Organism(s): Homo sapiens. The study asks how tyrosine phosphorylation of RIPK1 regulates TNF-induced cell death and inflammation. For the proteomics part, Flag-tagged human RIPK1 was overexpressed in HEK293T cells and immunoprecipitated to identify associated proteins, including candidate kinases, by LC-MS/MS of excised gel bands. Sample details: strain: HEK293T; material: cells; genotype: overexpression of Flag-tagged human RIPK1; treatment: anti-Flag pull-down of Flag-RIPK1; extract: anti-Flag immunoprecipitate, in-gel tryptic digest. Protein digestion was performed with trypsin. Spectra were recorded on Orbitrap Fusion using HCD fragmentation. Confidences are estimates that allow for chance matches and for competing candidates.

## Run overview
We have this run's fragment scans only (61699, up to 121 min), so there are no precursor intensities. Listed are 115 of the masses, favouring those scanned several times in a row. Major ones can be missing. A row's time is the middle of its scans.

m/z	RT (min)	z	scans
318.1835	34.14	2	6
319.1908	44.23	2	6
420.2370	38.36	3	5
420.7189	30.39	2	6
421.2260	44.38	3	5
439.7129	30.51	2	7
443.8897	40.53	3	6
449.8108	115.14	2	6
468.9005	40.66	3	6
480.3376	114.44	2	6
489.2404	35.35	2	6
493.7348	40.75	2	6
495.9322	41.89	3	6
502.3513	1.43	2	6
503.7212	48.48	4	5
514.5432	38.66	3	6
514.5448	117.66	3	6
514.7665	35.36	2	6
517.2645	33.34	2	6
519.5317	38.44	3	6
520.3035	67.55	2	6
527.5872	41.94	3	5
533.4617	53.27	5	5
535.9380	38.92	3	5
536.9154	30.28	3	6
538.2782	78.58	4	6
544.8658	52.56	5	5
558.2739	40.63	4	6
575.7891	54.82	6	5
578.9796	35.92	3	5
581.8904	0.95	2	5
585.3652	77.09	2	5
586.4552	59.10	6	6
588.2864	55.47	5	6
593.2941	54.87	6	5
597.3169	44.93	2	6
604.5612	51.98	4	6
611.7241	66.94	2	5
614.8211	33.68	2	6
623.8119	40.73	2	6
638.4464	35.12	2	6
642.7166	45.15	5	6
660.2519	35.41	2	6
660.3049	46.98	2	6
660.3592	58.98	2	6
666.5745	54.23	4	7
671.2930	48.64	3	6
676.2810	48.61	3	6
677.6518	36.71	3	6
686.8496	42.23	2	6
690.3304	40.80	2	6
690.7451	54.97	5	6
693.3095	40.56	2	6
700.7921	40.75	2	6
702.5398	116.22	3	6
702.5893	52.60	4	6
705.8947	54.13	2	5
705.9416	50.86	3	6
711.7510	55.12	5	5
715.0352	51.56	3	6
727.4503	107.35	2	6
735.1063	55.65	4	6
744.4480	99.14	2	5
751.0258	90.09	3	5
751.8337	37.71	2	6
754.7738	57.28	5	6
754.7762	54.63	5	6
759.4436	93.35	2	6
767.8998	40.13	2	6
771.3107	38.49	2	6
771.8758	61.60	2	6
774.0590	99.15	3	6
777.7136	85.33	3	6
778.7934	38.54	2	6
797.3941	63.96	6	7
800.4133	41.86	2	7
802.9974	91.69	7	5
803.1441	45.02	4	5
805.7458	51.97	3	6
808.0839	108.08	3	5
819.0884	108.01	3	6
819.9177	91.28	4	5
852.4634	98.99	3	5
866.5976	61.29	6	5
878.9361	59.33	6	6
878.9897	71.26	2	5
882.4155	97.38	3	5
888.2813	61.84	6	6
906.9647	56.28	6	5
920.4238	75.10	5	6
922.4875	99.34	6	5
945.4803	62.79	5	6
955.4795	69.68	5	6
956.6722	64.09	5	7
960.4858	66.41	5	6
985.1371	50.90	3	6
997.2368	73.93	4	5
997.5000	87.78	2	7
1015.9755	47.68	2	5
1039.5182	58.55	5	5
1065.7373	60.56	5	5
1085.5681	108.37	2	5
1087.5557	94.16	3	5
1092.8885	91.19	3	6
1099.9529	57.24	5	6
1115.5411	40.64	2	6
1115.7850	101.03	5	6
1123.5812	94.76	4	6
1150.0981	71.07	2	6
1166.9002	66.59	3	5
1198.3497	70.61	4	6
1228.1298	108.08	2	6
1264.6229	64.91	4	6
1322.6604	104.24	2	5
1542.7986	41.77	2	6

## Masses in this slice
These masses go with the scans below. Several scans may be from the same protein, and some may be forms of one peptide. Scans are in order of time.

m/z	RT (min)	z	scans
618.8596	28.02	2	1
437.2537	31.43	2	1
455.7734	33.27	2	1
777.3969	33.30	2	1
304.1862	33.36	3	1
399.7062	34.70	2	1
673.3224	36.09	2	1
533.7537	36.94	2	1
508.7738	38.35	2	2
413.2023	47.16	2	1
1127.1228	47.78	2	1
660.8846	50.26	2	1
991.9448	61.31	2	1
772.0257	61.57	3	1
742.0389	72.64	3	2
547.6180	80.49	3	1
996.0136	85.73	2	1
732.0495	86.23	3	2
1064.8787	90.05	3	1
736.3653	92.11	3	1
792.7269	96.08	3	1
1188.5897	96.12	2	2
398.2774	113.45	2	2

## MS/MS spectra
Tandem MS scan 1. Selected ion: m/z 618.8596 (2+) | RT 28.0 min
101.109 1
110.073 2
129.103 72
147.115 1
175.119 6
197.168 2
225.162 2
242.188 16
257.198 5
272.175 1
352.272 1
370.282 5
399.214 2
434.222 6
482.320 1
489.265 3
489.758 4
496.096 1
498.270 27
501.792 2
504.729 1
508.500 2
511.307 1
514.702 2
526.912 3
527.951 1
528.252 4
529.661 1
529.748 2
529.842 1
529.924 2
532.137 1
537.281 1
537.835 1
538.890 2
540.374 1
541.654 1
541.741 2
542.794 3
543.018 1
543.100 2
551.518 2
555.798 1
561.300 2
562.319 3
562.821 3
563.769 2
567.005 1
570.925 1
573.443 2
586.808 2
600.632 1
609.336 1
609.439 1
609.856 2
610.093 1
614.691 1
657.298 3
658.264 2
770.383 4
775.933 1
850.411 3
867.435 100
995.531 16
Annotated peaks: 175.119 (y1 +R) | 399.214 (y3 +SH) | 528.252 (y4 +E) | 657.298 (y5 +E) | 770.383 (y6 +L) | 867.435 (y7 +P) | 434.222 (y7++) | 995.531 (y8 +K) | 498.270 (y8++) | 562.319 (y9++ +K) | 242.188 (b2 +LK) | 370.282 (b3 +K) | 850.411 (y7-NH3) | 489.265 (y8-H2O++) | 489.758 (y8-NH3++) | 225.162 (b2-NH3) | 352.272 (b3-H2O) | 609.856 (prec-H2O++) | 257.198 (internal KK) | 101.109 (imm. K) | 110.073 (imm. H) | 562.821 (y9++ isotope)
Best match: LKKPLEESHR
ID confidence: 99%
Source protein: Isoform 3 of Protein RUFY3 (RUFY3, Q7L099-3) (or a close relative)

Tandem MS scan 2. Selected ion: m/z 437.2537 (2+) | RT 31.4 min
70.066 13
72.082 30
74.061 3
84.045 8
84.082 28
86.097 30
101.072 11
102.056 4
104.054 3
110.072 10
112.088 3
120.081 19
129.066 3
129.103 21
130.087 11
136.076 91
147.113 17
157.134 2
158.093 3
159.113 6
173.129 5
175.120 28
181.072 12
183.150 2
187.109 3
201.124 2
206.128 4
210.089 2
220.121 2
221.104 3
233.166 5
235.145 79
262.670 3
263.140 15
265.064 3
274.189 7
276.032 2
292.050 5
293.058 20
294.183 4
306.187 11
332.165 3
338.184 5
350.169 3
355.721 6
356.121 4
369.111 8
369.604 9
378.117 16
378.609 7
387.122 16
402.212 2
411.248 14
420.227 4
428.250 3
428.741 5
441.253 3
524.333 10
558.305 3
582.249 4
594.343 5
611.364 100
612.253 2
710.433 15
Annotated peaks: 175.120 (y1 +R) | 274.189 (y2 +V) | 411.248 (y3 +H) | 524.333 (y4 +L) | 262.670 (y4++) | 611.364 (y5 +S) | 306.187 (y5++) | 710.433 (y6 +V) | 355.721 (y6++) | 263.140 (b2 +YV) | 350.169 (b3 +S) | 158.093 (y1-NH3) | 594.343 (y5-NH3) | 332.165 (b3-H2O) | 235.145 (a2) | 428.250 (prec-H2O++) | 428.741 (prec-NH3++) | 159.113 (internal VS-CO) | 173.129 (internal SL-CO) | 187.109 (internal VS) | 201.124 (internal SL) | 338.184 (internal SLH) | 72.082 (imm. V) | 86.097 (imm. L/I) | 110.072 (imm. H) | 112.088 (imm. R-NH3) | 136.076 (imm. Y)
Best match: YVSLHVR
ID confidence: 99%
Source protein: N-alpha-acetyltransferase 10 (NAA10, P41227) (or a close relative)

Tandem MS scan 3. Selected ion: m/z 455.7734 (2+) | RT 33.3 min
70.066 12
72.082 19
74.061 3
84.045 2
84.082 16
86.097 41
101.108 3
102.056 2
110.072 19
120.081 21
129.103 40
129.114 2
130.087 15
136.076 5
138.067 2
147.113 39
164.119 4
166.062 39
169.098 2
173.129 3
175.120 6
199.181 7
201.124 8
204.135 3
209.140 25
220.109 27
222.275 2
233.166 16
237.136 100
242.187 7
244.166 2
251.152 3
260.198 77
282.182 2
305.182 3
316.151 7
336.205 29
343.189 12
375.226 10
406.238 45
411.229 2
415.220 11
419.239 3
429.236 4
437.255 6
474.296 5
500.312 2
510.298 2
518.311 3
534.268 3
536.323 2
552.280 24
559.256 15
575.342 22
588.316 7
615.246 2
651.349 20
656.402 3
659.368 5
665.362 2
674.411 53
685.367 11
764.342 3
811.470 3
Annotated peaks: 147.113 (y1 +K) | 260.198 (y2 +L) | 375.226 (y3 +D) | 474.296 (y4 +V) | 575.342 (y5 +T) | 674.411 (y6 +V) | 811.470 (y7 +H) | 406.238 (y7++) | 237.136 (b2 +VH) | 336.205 (b3 +V) | 437.255 (b4 +T) | 536.323 (b5 +V) | 651.349 (b6 +D) | 129.103 (y1-H2O) | 130.087 (y1-NH3) | 242.187 (y2-H2O) | 656.402 (y6-H2O) | 419.239 (b4-H2O) | 518.311 (b5-H2O) | 209.140 (a2) | 173.129 (internal VT-CO) | 201.124 (internal VT) | 316.151 (internal TVD) | 415.220 (internal VTVD) | 429.236 (internal TVDL) | 72.082 (imm. V) | 74.061 (imm. T) | 84.082 (imm. K-NH3) | 86.097 (imm. L/I) | 101.108 (imm. K) | 110.072 (imm. H)
Best match: VHVTVDLK
ID confidence: 99%
Source protein: GDP-mannose 4,6 dehydratase (GMDS, O60547)

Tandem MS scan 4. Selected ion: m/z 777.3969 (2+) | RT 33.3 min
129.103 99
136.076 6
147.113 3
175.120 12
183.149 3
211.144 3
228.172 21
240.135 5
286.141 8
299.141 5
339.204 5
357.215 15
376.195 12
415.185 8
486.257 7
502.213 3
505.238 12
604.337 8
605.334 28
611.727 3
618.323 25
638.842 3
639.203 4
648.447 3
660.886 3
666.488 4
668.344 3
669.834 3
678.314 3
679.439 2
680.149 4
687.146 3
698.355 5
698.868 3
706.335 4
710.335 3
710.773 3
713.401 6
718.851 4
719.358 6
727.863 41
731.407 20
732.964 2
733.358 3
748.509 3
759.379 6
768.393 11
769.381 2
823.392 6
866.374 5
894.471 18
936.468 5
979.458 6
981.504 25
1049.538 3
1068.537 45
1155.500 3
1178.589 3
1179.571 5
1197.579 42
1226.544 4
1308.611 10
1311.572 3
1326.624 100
Annotated peaks: 175.120 (y1 +R) | 376.195 (y3 +SN) | 505.238 (y4 +E) | 618.323 (y5 +L) | 731.407 (y6 +I) | 894.471 (y7 +Y) | 981.504 (y8 +S) | 1068.537 (y9 +S) | 1197.579 (y10 +E) | 1326.624 (y11 +E) | 727.863 (y12++ +K) | 228.172 (b2 +VK) | 357.215 (b3 +E) | 486.257 (b4 +E) | 823.392 (b7 +SSY) | 936.468 (b8 +I) | 1178.589 (b10 +LE) | 713.401 (y6-H2O) | 1179.571 (y10-H2O) | 1308.611 (y11-H2O) | 718.851 (y12-H2O++) | 211.144 (b2-NH3) | 339.204 (b3-H2O) | 768.393 (prec-H2O++) | 136.076 (imm. Y) | 719.358 (y12-H2O++ isotope)
Best match: VKEESSYILESNR
ID confidence: 99%
Source protein: Isoform 3 of Protein RUFY3 (RUFY3, Q7L099-3) (or a close relative)

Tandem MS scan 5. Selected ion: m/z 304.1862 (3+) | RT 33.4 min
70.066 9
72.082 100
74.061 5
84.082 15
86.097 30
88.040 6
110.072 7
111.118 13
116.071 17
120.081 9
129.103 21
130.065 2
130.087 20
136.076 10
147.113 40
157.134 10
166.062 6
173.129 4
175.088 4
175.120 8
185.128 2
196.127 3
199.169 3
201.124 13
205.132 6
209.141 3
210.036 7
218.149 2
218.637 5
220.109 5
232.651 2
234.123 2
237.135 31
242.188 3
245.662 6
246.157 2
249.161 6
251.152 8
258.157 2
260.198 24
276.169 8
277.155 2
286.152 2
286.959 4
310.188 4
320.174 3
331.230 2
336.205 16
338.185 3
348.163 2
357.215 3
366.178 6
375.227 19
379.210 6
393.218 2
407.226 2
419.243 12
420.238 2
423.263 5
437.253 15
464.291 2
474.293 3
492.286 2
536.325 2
Same neutral mass as scan 3, at another charge and at about the same time. The peaks in common include that scan's b2, b3, b4, b5, y1, y2, y3 and y4.
Annotated peaks: 147.113 (y1 +K) | 74.061 (y1++) | 260.198 (y2 +L) | 375.227 (y3 +D) | 474.293 (y4 +V) | 237.135 (b2 +VH) | 336.205 (b3 +V) | 437.253 (b4 +T) | 536.325 (b5 +V) | 129.103 (y1-H2O) | 130.087 (y1-NH3) | 242.188 (y2-H2O) | 357.215 (y3-H2O) | 419.243 (b4-H2O) | 209.141 (a2) | 173.129 (internal VT-CO) | 201.124 (internal VT) | 320.174 (internal HVT-H2O) | 338.185 (internal HVT) | 72.082 (imm. V) | 84.082 (imm. K-NH3) | 86.097 (imm. L/I) | 88.040 (imm. D) | 110.072 (imm. H)
Best match: VHVTVDLK
ID confidence: 99%
Source protein: GDP-mannose 4,6 dehydratase (GMDS, O60547)

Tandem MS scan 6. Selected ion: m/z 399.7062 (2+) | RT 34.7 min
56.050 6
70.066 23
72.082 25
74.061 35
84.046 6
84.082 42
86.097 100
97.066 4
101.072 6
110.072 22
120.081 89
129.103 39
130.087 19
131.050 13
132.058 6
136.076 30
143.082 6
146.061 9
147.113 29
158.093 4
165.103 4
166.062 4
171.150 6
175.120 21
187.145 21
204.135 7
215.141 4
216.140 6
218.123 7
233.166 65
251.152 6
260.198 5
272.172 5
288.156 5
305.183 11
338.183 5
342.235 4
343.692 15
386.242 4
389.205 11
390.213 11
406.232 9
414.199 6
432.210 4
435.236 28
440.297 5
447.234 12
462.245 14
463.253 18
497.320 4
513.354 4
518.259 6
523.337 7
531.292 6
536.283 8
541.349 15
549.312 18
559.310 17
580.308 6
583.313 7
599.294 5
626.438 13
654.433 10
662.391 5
Annotated peaks: nothing assigned
Best match: not identified

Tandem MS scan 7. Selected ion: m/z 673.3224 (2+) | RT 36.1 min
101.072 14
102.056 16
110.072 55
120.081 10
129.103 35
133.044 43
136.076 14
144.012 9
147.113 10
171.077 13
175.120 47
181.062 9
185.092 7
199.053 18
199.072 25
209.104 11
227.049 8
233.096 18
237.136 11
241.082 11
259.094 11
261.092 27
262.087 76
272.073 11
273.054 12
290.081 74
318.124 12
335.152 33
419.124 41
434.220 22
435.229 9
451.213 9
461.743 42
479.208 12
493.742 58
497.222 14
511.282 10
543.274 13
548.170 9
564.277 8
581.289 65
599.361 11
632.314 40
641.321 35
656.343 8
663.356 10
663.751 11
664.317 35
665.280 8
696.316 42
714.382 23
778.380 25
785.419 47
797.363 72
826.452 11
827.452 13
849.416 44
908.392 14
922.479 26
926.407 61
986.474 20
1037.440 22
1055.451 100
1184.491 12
Annotated peaks: 175.120 (y1 +R) | 564.277 (y4 +ELM(+15.99)) | 663.356 (y5 +V) | 778.380 (y6 +D) | 849.416 (y7 +A) | 986.474 (y8 +H) | 493.742 (y8++) | 543.274 (y9++ +V) | 261.092 (b2 +EM) | 497.222 (b4 +VH) | 714.382 (y6-CH4SO) | 785.419 (y7-CH4SO) | 922.479 (y8-CH4SO) | 461.743 (y8-CH4SO++) | 479.208 (b4-H2O) | 665.280 (b6-H2O) | 102.056 (a1) | 233.096 (a2) | 641.321 (prec-CH4SO++) | 664.317 (prec-H2O++) | 110.072 (imm. H)
Best match: EMVHADVELM(+15.99)R
ID confidence: 99%
Source protein: GDP-mannose 4,6 dehydratase (GMDS, O60547)

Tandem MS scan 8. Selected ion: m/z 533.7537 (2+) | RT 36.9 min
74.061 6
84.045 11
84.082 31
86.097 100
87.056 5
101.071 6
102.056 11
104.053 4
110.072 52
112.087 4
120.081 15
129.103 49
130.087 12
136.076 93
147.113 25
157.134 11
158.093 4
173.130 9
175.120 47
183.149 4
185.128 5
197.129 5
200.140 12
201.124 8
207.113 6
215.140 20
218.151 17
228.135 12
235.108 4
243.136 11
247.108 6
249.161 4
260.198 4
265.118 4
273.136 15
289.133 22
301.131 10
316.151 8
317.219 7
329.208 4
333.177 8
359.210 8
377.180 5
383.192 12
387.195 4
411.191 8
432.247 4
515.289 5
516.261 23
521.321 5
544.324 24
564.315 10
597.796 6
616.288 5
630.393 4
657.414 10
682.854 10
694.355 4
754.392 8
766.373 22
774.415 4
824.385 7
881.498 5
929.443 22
Annotated peaks: 175.120 (y1 +R) | 564.315 (y4 +FLE) | 766.373 (y6 +SD) | 929.443 (y7 +Y) | 301.131 (b2 +HY) | 158.093 (y1-NH3) | 273.136 (a2) | 215.140 (internal LE-CO) | 243.136 (internal LE) | 84.045 (imm. E-H2O) | 86.097 (imm. L/I) | 102.056 (imm. E) | 110.072 (imm. H) | 112.087 (imm. R-NH3) | 120.081 (imm. F) | 136.076 (imm. Y)
Best match: HYSDFLER
ID confidence: 95%
Source protein: DNA polymerase lambda (POLL, Q9UGP5)

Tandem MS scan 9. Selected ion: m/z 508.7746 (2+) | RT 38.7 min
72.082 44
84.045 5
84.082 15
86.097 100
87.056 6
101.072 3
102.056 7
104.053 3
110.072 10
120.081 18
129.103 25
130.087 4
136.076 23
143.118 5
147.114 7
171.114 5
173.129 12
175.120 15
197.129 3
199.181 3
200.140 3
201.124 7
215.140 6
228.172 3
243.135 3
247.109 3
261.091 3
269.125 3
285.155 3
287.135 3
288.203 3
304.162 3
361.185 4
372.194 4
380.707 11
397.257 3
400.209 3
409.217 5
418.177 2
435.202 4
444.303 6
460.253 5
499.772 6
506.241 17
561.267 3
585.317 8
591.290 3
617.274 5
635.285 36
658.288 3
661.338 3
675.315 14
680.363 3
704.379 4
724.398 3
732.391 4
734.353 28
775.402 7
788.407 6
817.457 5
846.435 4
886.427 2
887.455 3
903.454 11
Annotated peaks: 147.114 (y1 +K) | 397.257 (y3 +HL) | 585.317 (y5 +GM) | 732.391 (y6 +F) | 846.435 (y7 +N) | 903.454 (y8 +G) | 171.114 (b2 +IG) | 285.155 (b3 +N) | 129.103 (y1-H2O) | 130.087 (y1-NH3) | 886.427 (y8-NH3) | 143.118 (a2) | 499.772 (prec-H2O++) | 84.082 (imm. K-NH3) | 86.097 (imm. L/I) | 87.056 (imm. N) | 104.053 (imm. M) | 110.072 (imm. H) | 120.081 (imm. F)
Best match: IGNFGMHLK
ID confidence: 99%
Source protein: TNF receptor-associated factor 6 (TRAF6, Q9Y4K3)
Looks chimeric with: VKEGM(+15.99)NIVEAMER (3+, m/z 507.92): 175.120 (y1) | 228.172 (b2) | 304.162 (y2) | 435.202 (y3) | 506.241 (y4) | 635.285 (y5) | 675.315 (b6) | 734.353 (y6)

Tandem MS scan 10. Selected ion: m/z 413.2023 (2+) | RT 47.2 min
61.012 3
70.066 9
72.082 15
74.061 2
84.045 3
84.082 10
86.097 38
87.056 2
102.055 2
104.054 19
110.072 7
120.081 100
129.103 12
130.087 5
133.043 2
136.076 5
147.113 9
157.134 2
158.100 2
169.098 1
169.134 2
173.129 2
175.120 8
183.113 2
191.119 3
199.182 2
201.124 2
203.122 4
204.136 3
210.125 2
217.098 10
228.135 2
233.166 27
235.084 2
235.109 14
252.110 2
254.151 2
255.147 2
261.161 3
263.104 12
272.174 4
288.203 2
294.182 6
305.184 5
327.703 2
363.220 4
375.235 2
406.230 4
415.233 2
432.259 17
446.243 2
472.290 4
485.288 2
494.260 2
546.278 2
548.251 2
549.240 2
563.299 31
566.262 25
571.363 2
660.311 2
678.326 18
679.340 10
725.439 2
Annotated peaks: 175.120 (y1 +R) | 288.203 (y2 +L) | 375.235 (y3 +S) | 432.259 (y4 +G) | 563.299 (y5 +M) | 678.326 (y6 +D) | 263.104 (b2 +FD) | 415.233 (y4-NH3) | 546.278 (y5-NH3) | 660.311 (y6-H2O) | 235.109 (a2) | 173.129 (internal SL-CO) | 183.113 (internal SL-H2O) | 201.124 (internal SL) | 86.097 (imm. L/I) | 104.054 (imm. M) | 120.081 (imm. F)
Best match: FDMGSLR
ID confidence: 99%
Source protein: TNF receptor-associated factor 6 (TRAF6, Q9Y4K3)

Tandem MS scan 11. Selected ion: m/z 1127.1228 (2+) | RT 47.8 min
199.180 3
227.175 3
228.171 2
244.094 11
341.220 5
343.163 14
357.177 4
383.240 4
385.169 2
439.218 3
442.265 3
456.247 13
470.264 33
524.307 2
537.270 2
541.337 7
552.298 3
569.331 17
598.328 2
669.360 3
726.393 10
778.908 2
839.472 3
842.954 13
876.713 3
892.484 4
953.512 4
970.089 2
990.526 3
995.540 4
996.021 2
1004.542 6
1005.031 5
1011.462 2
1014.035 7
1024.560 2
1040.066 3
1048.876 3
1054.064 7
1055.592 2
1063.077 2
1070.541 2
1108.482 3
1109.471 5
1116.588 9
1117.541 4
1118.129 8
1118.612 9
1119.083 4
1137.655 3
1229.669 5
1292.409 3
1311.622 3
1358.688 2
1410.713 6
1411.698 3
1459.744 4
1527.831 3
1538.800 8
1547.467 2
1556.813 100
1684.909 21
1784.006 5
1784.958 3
Annotated peaks: 383.240 (y3 +HVK) | 598.328 (y5 +QS) | 669.360 (y6 +A) | 726.393 (y7 +G) | 839.472 (y8 +L) | 953.512 (y9 +N) | 1116.588 (y10 +Y) | 1229.669 (y11 +I) | 1358.688 (y12 +E) | 1459.744 (y13 +T) | 1556.813 (y14 +P) | 778.908 (y14++) | 1684.909 (y15 +K) | 842.954 (y15++) | 1014.035 (y18++ +NEV) | 227.175 (b2 +II) | 341.220 (b3 +N) | 470.264 (b4 +E) | 569.331 (b5 +V) | 1024.560 (b9) | 1137.655 (b10 +I) | 1527.831 (b13 +YNL) | 892.484 (b16++ +GAQ) | 1004.542 (b18++ +SH) | 1054.064 (b19++ +V) | 228.171 (y2-H2O) | 1538.800 (y14-H2O) | 1005.031 (y18-H2O++) | 552.298 (b5-NH3) | 995.540 (b18-H2O++) | 996.021 (b18-NH3++) | 199.180 (a2) | 442.265 (a4) | 541.337 (a5) | 1118.129 (prec-H2O++) | 1118.612 (prec-NH3++) | 244.094 (internal NE) | 343.163 (internal NEV) | 357.177 (internal INE) | 456.247 (internal INEV)
Best match: IINEVKPTEIYNLGAQSHVK
ID confidence: 99%
Source protein: GDP-mannose 4,6 dehydratase (GMDS, O60547)

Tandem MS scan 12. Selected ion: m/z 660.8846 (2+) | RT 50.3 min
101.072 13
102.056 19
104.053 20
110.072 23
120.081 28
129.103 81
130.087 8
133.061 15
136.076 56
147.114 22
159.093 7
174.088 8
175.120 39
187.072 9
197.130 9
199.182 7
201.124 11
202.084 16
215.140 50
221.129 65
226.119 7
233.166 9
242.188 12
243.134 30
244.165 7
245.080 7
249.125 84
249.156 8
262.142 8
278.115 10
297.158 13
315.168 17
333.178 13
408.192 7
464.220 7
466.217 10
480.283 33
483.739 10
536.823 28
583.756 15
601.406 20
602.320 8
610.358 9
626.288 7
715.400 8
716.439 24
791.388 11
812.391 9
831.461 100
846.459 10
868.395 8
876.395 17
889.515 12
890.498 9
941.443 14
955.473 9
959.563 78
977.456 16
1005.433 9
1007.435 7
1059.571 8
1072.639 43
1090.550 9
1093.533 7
Annotated peaks: 175.120 (y1 +R) | 601.406 (y5) | 716.439 (y6 +D) | 831.461 (y7 +D) | 959.563 (y8 +K) | 480.283 (y8++) | 1072.639 (y9 +I) | 536.823 (y9++) | 610.358 (y10++ +F) | 249.125 (b2 +TF) | 221.129 (a2) | 197.130 (internal TL-H2O) | 215.140 (internal TL) | 242.188 (internal IK) | 120.081 (imm. F)
Best match: TFIKDDTLLVR
ID confidence: 99%
Source protein: TNF receptor-associated factor 6 (TRAF6, Q9Y4K3)

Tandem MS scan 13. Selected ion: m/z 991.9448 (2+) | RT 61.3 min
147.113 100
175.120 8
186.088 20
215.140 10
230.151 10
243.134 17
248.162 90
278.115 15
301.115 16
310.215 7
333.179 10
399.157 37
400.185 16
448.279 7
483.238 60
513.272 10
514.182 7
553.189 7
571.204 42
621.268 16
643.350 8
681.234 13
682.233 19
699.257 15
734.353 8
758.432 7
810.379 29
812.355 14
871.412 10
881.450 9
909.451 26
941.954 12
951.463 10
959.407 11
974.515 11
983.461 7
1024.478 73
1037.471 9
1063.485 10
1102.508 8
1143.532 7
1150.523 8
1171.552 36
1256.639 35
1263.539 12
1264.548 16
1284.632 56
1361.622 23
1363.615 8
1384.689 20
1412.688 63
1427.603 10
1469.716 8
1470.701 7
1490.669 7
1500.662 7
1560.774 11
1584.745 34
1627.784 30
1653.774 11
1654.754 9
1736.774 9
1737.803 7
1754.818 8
Annotated peaks: 147.113 (y1 +K) | 248.162 (y2 +T) | 399.157 (y3 +C(+47.98)) | 514.182 (y4 +D) | 571.204 (y5 +G) | 699.257 (y6 +Q) | 812.355 (y7 +L) | 959.407 (y8 +F) | 1500.662 (y13) | 483.238 (b3 +YYR) | 810.379 (b6 +PTE) | 909.451 (b7 +V) | 1024.478 (b8 +D) | 1171.552 (b9 +F) | 1284.632 (b10 +L) | 1412.688 (b11 +Q) | 1469.716 (b12 +G) | 1584.745 (b13 +D) | 230.151 (y2-H2O) | 553.189 (y5-H2O) | 682.233 (y6-NH3) | 881.450 (a7) | 1256.639 (a10) | 1384.689 (a11) | 186.088 (internal QG) | 301.115 (internal QGD)
Best match: YYRPTEVDFLQGDC(+47.98)TK
ID confidence: 90%
Source protein: GDP-mannose 4,6 dehydratase (GMDS, O60547)

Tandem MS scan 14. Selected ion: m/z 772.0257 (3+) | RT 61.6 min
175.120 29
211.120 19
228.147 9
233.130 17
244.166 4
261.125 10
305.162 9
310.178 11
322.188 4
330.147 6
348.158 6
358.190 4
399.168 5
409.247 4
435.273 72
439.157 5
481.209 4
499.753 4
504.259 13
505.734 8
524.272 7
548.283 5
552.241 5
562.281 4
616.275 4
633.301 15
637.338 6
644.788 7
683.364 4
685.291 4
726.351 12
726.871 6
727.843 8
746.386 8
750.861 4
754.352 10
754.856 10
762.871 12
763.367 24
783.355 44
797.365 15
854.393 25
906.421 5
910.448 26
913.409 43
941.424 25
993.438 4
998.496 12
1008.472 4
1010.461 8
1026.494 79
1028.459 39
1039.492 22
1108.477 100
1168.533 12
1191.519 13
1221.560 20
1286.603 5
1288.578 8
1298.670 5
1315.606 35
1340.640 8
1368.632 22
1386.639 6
Annotated peaks: 310.178 (y2 +YK) | 409.247 (y3 +V) | 524.272 (y4 +D) | 783.355 (y7 +GSD) | 854.393 (y8 +A) | 941.424 (y9 +S) | 1028.459 (y10 +S) | 1191.519 (y11 +Y) | 1288.578 (y12 +P) | 644.788 (y12++) | 913.409 (b8) | 1026.494 (b9 +I) | 562.281 (b10++ +P) | 1286.603 (b11 +Y) | 998.496 (a9) | 330.147 (internal PYS-H2O) | 348.158 (internal PYS) | 439.157 (internal AHDD) | 481.209 (internal HDDI)
Best match: IDFVAHDDIPYSSAGSDDVYK
ID confidence: 99%
Source protein: Choline-phosphate cytidylyltransferase A (PCYT1A, P49585) (or a close relative)
Looks chimeric with: ARFEELC(+57.02)SDLFR (2+, m/z 771.87): 175.120 (y1) | 228.147 (b2) | 322.188 (y2) | 435.273 (y3) | 504.259 (b4) | 633.301 (b5) | 746.386 (b6) | 797.365 (y6) | 906.421 (b7) | 910.448 (y7) | 1039.492 (y8) | 1108.477 (b9) | 1168.533 (y9) | 1221.560 (b10) | 1315.606 (y10) | 1368.632 (b11)

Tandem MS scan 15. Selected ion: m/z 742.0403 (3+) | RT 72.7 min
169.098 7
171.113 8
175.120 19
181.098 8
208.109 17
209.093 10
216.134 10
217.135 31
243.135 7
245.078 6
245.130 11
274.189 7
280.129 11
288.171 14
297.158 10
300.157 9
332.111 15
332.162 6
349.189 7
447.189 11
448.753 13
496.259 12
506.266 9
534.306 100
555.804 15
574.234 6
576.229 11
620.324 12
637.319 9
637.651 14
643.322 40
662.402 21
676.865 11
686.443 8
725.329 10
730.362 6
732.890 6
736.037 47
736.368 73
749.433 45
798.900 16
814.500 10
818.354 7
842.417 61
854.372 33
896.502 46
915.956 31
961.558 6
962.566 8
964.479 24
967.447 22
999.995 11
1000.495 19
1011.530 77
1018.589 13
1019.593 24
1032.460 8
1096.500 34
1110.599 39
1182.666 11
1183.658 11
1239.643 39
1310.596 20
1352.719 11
Annotated peaks: 175.120 (y1 +R) | 274.189 (y2 +V) | 534.306 (y4 +PY) | 662.402 (y5 +K) | 749.433 (y6 +S) | 896.502 (y7 +F) | 448.753 (y7++) | 1011.530 (y8 +D) | 506.266 (y8++) | 1110.599 (y9 +V) | 555.804 (y9++) | 1239.643 (y10 +E) | 620.324 (y10++) | 1352.719 (y11 +I) | 676.865 (y11++) | 798.900 (y13++ +DE) | 842.417 (y14++ +S) | 915.956 (y15++ +F) | 964.479 (y16++ +P) | 643.322 (y16+++) | 999.995 (y17++ +A) | 297.158 (b3 +QPA) | 208.109 (b2-H2O) | 209.093 (b2-NH3) | 280.129 (b3-NH3) | 725.329 (b7-H2O) | 854.372 (b8-H2O) | 967.447 (b9-H2O) | 1096.500 (b10-H2O) | 1310.596 (b12-H2O) | 736.037 (prec-H2O+++) | 736.368 (prec-NH3+++) | 169.098 (internal PA) | 216.134 (internal SK) | 217.135 (internal PF-CO) | 243.135 (internal EI) | 245.078 (internal DE) | 245.130 (internal PF) | 332.111 (internal SDE) | 332.162 (internal PFS) | 447.189 (internal PFSD) | 576.229 (internal PFSDE) | 1000.495 (y17++ isotope)
Best match: QPAPFSDEIEVDFSKPYVR
ID confidence: 99%
Source protein: Choline-phosphate cytidylyltransferase A (PCYT1A, P49585)

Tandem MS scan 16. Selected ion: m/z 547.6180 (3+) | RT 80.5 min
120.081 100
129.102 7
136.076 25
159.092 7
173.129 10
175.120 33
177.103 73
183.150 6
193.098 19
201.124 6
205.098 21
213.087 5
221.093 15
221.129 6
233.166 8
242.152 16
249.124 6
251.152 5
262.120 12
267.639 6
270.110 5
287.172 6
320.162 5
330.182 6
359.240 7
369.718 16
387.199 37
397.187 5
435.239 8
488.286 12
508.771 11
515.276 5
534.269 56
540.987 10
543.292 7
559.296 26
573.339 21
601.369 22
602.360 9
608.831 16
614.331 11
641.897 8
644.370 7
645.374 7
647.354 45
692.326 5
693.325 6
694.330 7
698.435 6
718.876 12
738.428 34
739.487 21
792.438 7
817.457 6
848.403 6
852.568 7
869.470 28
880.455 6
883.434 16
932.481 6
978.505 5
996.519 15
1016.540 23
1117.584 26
Annotated peaks: 175.120 (y1 +R) | 359.240 (y3 +AL) | 488.286 (y4 +E) | 601.369 (y5 +L) | 738.428 (y6 +H) | 369.718 (y6++) | 869.470 (y7 +M) | 435.239 (y7++) | 1016.540 (y8 +F) | 508.771 (y8++) | 1117.584 (y9 +T) | 559.296 (y9++) | 608.831 (y10++ +V) | 718.876 (y12++ +GY) | 205.098 (b2 +GF) | 262.120 (b3 +G) | 177.103 (a2) | 173.129 (internal VT-CO) | 193.098 (internal GY-CO) | 201.124 (internal VT) | 221.093 (internal GY) | 221.129 (internal TF-CO) | 249.124 (internal TF) | 251.152 (internal HL) | 320.162 (internal GYV) | 120.081 (imm. F) | 136.076 (imm. Y)
Best match: GFGYVTFMHLEALR
ID confidence: 99%
Source protein: TNF receptor-associated factor 6 (TRAF6, Q9Y4K3)
Looks chimeric with: DKWLAPDGLIFPDR (3+, m/z 548.30): 387.199 (y3) | 534.269 (y4) | 543.292 (b4) | 614.331 (b5) | 647.354 (y5) | 817.457 (y7) | 883.434 (b8) | 932.481 (y8) | 996.519 (b9)

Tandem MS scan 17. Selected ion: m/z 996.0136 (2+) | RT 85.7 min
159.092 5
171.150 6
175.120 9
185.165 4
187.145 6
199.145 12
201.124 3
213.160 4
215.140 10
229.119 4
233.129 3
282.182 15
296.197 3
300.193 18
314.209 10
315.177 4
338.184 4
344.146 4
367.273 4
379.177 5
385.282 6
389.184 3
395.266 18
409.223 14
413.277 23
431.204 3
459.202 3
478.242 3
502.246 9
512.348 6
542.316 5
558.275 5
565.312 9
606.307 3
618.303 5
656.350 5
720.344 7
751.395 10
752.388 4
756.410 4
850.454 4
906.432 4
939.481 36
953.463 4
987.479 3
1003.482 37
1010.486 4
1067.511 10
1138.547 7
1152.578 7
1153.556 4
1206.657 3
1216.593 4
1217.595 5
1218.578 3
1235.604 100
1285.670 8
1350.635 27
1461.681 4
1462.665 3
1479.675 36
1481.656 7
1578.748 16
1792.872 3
Annotated peaks: 175.120 (y1 +R) | 338.184 (y2 +Y) | 409.223 (y3 +A) | 565.312 (y5 +GV) | 751.395 (y6 +W) | 850.454 (y7 +V) | 1010.486 (y8 +C(+57.02)) | 1067.511 (y9 +G) | 1138.547 (y10 +A) | 1235.604 (y11 +P) | 618.303 (y11++) | 1350.635 (y12 +D) | 1479.675 (y13 +E) | 1578.748 (y14 +V) | 1792.872 (y16 +TL) | 199.145 (b2 +VV) | 300.193 (b3 +T) | 413.277 (b4 +L) | 512.348 (b5 +V) | 756.410 (b7 +ED) | 1218.578 (y11-NH3) | 1461.681 (y13-H2O) | 1462.665 (y13-NH3) | 282.182 (b3-H2O) | 395.266 (b4-H2O) | 171.150 (a2) | 385.282 (a4) | 185.165 (internal LV-CO) | 187.145 (internal TL-CO) | 201.124 (internal VT) | 213.160 (internal LV) | 215.140 (internal TL) | 229.119 (internal VE) | 296.197 (internal VTL-H2O) | 314.209 (internal VTL) | 344.146 (internal VED) | 159.092 (imm. W)
Best match: VVTLVEDPAGC(+57.02)VWGVAYR
ID confidence: 99%
Source protein: Glutathione-specific gamma-glutamylcyclotransferase 2 (CHAC2, Q8WUX2)

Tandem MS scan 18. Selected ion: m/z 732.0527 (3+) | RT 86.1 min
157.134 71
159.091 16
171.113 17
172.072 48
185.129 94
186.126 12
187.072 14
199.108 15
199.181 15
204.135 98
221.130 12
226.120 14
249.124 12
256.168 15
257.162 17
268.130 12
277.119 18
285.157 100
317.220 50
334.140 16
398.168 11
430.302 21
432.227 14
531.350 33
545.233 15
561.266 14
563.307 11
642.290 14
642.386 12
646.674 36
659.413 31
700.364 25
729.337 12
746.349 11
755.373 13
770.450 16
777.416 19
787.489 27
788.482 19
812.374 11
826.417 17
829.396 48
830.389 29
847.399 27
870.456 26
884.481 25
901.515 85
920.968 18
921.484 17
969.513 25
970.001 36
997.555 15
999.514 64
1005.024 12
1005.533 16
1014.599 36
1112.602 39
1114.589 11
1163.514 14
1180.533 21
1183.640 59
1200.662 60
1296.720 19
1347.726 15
Annotated peaks: 563.307 (y5) | 700.364 (y6 +H) | 999.514 (y9 +GLE) | 1112.602 (y10 +L) | 1183.640 (y11 +A) | 1296.720 (y12 +L) | 777.416 (y14++ +EQ) | 870.456 (y15++ +W) | 969.513 (y17++ +PT) | 646.674 (y17+++) | 1005.024 (y18++ +A) | 185.129 (b2 +AL) | 256.168 (b3 +A) | 812.374 (y7-NH3) | 1347.726 (b13-NH3) | 157.134 (a2) | 642.290 (internal PTWEQ) | 755.373 (internal PTWEQL) | 159.091 (imm. W) | 1005.533 (y18++ isotope)
Best match: ALAPTWEQLALGLEHSETVK with an M+1 precursor
ID confidence: 70%
Source protein: Thioredoxin domain-containing protein 5 (TXNDC5, Q8NBS9), if the peptide is right

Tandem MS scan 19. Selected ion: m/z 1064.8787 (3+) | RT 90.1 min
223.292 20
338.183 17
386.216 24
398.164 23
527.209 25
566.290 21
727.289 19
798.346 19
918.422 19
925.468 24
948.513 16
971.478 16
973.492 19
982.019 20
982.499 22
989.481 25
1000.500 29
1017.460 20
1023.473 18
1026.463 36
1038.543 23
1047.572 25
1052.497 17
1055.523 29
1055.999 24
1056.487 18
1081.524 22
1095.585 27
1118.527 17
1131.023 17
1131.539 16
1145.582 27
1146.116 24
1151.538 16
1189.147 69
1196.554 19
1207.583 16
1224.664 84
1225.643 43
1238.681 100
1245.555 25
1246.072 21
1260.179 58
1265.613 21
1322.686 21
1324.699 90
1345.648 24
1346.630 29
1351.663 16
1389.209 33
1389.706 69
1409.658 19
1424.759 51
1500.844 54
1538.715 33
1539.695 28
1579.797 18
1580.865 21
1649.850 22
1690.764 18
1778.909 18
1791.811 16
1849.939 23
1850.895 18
Annotated peaks: 1322.686 (y11) | 1649.850 (y14 +AQQ) | 1778.909 (y15 +E) | 1849.939 (y16 +A) | 925.468 (y16++) | 982.019 (y17++ +L) | 1038.543 (y18++ +L) | 1189.147 (y21++ +STL) | 1224.664 (y22++ +A) | 1260.179 (y23++ +A) | 1324.699 (y24++ +E) | 1389.209 (y25++ +E) | 973.492 (y17-NH3++) | 398.164 (b4-H2O) | 527.209 (b5-H2O) | 727.289 (b7-H2O) | 798.346 (b8-H2O) | 1389.706 (y25++ isotope)
Best match: EGTQEEAASTLLLAEAQQGKEYELVLTDR
ID confidence: 90%
Source protein: GH3 domain-containing protein (GHDC, Q8N2G8)

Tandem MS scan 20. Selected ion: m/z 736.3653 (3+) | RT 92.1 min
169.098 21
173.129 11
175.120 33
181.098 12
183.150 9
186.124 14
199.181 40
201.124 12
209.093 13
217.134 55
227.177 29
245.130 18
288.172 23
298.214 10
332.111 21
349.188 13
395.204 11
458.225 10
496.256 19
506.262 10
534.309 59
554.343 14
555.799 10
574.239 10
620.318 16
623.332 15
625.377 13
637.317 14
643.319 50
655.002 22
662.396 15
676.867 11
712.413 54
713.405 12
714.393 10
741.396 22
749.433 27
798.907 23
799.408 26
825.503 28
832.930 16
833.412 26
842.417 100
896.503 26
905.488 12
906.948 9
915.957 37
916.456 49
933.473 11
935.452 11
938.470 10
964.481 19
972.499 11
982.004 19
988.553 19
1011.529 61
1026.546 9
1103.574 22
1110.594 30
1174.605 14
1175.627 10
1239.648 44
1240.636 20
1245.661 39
Compared with scan 15, the neutral mass is about 17.02 Da lighter. Shared peaks include scan 15's y10, y10++, y11++, y13++, y14++, y15++, y16++ and y16+++.
Annotated peaks: 175.120 (y1 +R) | 534.309 (y4 +PYV) | 662.396 (y5 +K) | 749.433 (y6 +S) | 896.503 (y7 +F) | 1011.529 (y8 +D) | 506.262 (y8++) | 1110.594 (y9 +V) | 555.799 (y9++) | 1239.648 (y10 +E) | 620.318 (y10++) | 676.867 (y11++ +I) | 741.396 (y12++ +E) | 798.907 (y13++ +D) | 842.417 (y14++ +S) | 915.957 (y15++ +F) | 964.481 (y16++ +P) | 643.319 (y16+++) | 209.093 (b2 +(-17.03)-QP) | 833.412 (y14-H2O++) | 906.948 (y15-H2O++) | 181.098 (a2) | 169.098 (internal PA) | 217.134 (internal PF-CO) | 245.130 (internal PF) | 332.111 (internal SDE) | 799.408 (y13++ isotope) | 916.456 (y15++ isotope)
Best match: (-17.03)-QPAPFSDEIEVDFSKPYVR
ID confidence: 99%
Source protein: Choline-phosphate cytidylyltransferase A (PCYT1A, P49585)

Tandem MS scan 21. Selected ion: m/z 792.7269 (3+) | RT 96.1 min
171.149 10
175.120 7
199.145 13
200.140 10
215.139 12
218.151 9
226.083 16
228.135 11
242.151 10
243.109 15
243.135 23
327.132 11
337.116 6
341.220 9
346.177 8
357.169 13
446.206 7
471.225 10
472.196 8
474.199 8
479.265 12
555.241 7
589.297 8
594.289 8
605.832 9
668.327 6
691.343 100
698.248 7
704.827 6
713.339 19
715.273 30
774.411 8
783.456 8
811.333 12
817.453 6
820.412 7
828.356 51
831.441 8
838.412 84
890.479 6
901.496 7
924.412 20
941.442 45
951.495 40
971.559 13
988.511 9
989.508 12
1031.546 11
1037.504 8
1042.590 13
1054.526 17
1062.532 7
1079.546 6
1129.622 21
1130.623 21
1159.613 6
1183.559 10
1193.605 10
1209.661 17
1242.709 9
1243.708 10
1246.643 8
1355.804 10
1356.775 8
Annotated peaks: 218.151 (y2 +AK) | 479.265 (y4 +NF) | 594.289 (y5 +D) | 691.343 (y6 +P) | 346.177 (y6++) | 838.412 (y7 +F) | 951.495 (y8 +L) | 1079.546 (y9 +Q) | 1193.605 (y10 +N) | 715.273 (b6) | 828.356 (b7 +I) | 941.442 (b8 +L) | 1054.526 (b9 +L) | 1183.559 (b10 +E) | 200.140 (y2-H2O) | 1062.532 (y9-NH3) | 698.248 (b6-NH3) | 811.333 (b7-NH3) | 924.412 (b8-NH3) | 1037.504 (b9-NH3) | 215.139 (internal EI-CO) | 242.151 (internal QL) | 243.109 (internal NQ) | 243.135 (internal EI) | 327.132 (internal PDN) | 474.199 (internal FPDN) | 555.241 (internal PVDNE) | 668.327 (internal PVDNEI)
Best match: C(+57.02)PVDNEILLENQLFPDNFAK
ID confidence: 99%
Source protein: TNF receptor-associated factor 6 (TRAF6, Q9Y4K3)
Looks chimeric with: QVLLSAAEAAEVILR (2+, m/z 791.97): 175.120 (y1) | 228.135 (b2) | 341.220 (b3) | 971.559 (y9) | 1042.590 (y10) | 1129.622 (y11) | 1242.709 (y12)

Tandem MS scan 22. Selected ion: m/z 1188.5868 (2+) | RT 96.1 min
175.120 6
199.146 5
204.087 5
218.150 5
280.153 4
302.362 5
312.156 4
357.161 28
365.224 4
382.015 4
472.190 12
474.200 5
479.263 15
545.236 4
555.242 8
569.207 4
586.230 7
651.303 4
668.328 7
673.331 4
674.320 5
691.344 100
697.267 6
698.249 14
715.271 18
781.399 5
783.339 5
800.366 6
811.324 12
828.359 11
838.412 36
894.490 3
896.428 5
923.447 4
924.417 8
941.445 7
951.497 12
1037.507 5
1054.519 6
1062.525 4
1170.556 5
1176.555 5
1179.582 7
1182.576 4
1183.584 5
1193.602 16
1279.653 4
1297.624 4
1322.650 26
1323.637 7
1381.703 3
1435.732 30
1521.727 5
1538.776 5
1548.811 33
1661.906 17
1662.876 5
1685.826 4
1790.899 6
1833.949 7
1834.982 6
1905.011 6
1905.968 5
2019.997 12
Same neutral mass as scan 21, at another charge and at about the same time. Shared peaks include that scan's b9, b10, y2, y4, y6, y7, y8 and y10.
Annotated peaks: 218.150 (y2 +AK) | 365.224 (y3 +F) | 479.263 (y4 +N) | 691.344 (y6 +PD) | 838.412 (y7 +F) | 951.497 (y8 +L) | 1193.602 (y10 +NQ) | 1322.650 (y11 +E) | 1435.732 (y12 +L) | 1548.811 (y13 +L) | 1661.906 (y14 +I) | 1905.011 (y16 +NE) | 2019.997 (y17 +D) | 357.161 (b3 +C(+57.02)PV) | 472.190 (b4 +D) | 586.230 (b5 +N) | 715.271 (b6 +E) | 828.359 (b7 +I) | 941.445 (b8 +L) | 1054.519 (b9 +L) | 1183.584 (b10 +E) | 1297.624 (b11 +N) | 1538.776 (b13 +QL) | 1685.826 (b14 +F) | 673.331 (y6-H2O) | 674.320 (y6-NH3) | 1062.525 (y9-NH3) | 1176.555 (y10-NH3) | 569.207 (b5-NH3) | 697.267 (b6-H2O) | 698.249 (b6-NH3) | 811.324 (b7-NH3) | 923.447 (b8-H2O) | 924.417 (b8-NH3) | 1037.507 (b9-NH3) | 1521.727 (b13-NH3) | 800.366 (a7) | 1179.582 (prec-H2O++) | 312.156 (internal PVD) | 474.200 (internal FPDN) | 545.236 (internal PDNFA) | 555.242 (internal PVDNE) | 668.328 (internal PVDNEI)
Best match: C(+57.02)PVDNEILLENQLFPDNFAK
ID confidence: 99%
Source protein: TNF receptor-associated factor 6 (TRAF6, Q9Y4K3)

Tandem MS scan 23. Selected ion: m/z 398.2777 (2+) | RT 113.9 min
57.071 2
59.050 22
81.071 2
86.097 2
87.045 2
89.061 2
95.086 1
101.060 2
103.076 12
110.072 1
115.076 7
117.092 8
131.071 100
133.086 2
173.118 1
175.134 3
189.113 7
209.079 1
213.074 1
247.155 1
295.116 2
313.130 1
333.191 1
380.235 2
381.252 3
Annotated peaks: nothing assigned
Best match: unknown

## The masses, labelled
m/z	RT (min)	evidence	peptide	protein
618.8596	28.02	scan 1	LKKPLEESHR	RUFY3 (or a close relative)
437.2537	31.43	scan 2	YVSLHVR	NAA10 (or a close relative)
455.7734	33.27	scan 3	VHVTVDLK	GMDS
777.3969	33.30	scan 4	VKEESSYILESNR	RUFY3 (or a close relative)
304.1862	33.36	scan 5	VHVTVDLK	GMDS
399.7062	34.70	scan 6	unknown	-
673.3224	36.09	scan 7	EMVHADVELM(+15.99)R	GMDS
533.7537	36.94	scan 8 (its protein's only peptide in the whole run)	HYSDFLER	POLL (rests on one peptide)
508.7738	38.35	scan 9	IGNFGMHLK	TRAF6
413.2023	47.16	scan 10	FDMGSLR	TRAF6
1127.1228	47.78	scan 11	IINEVKPTEIYNLGAQSHVK	GMDS
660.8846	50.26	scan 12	TFIKDDTLLVR	TRAF6
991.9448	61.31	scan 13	YYRPTEVDFLQGDC(+47.98)TK	GMDS
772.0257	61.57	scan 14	IDFVAHDDIPYSSAGSDDVYK	PCYT1A (or a close relative)
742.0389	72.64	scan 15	QPAPFSDEIEVDFSKPYVR	PCYT1A
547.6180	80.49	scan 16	GFGYVTFMHLEALR	TRAF6
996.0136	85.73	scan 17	VVTLVEDPAGC(+57.02)VWGVAYR	CHAC2
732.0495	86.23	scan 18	ALAPTWEQLALGLEHSETVK with an M+1 precursor (uncertain)	TXNDC5, if the peptide is right
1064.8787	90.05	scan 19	EGTQEEAASTLLLAEAQQGKEYELVLTDR	GHDC
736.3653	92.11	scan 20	(-17.03)-QPAPFSDEIEVDFSKPYVR	PCYT1A
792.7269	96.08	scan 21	C(+57.02)PVDNEILLENQLFPDNFAK	TRAF6
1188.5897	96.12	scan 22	C(+57.02)PVDNEILLENQLFPDNFAK	TRAF6
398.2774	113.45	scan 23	unknown	-

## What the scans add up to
- Scans 1 and 4: 2 peptides of Isoform 3 of Protein RUFY3 (RUFY3, Q7L099-3). These scans cover residues 316-328 and 532-541 of its 620 residues. Each could also come from a close relative.
- Scans 3, 5, 7, 11 and 13: 4 peptides of GDP-mannose 4,6 dehydratase (GMDS, O60547). These scans cover residues 96-115, 315-338 and 357-367 of its 372 residues.
- Scans 9, 10, 12, 16, 21 and 22: 5 peptides of TNF receptor-associated factor 6 (TRAF6, Q9Y4K3). These scans cover residues 105-124, 357-365, 470-483, 486-496 and 503-509 of its 522 residues.
- Scans 14, 15 and 20: 2 peptides of Choline-phosphate cytidylyltransferase A (PCYT1A, P49585). These scans cover residues 43-61 and 163-183 of its 367 residues. 1 of the peptides could also come from a close relative.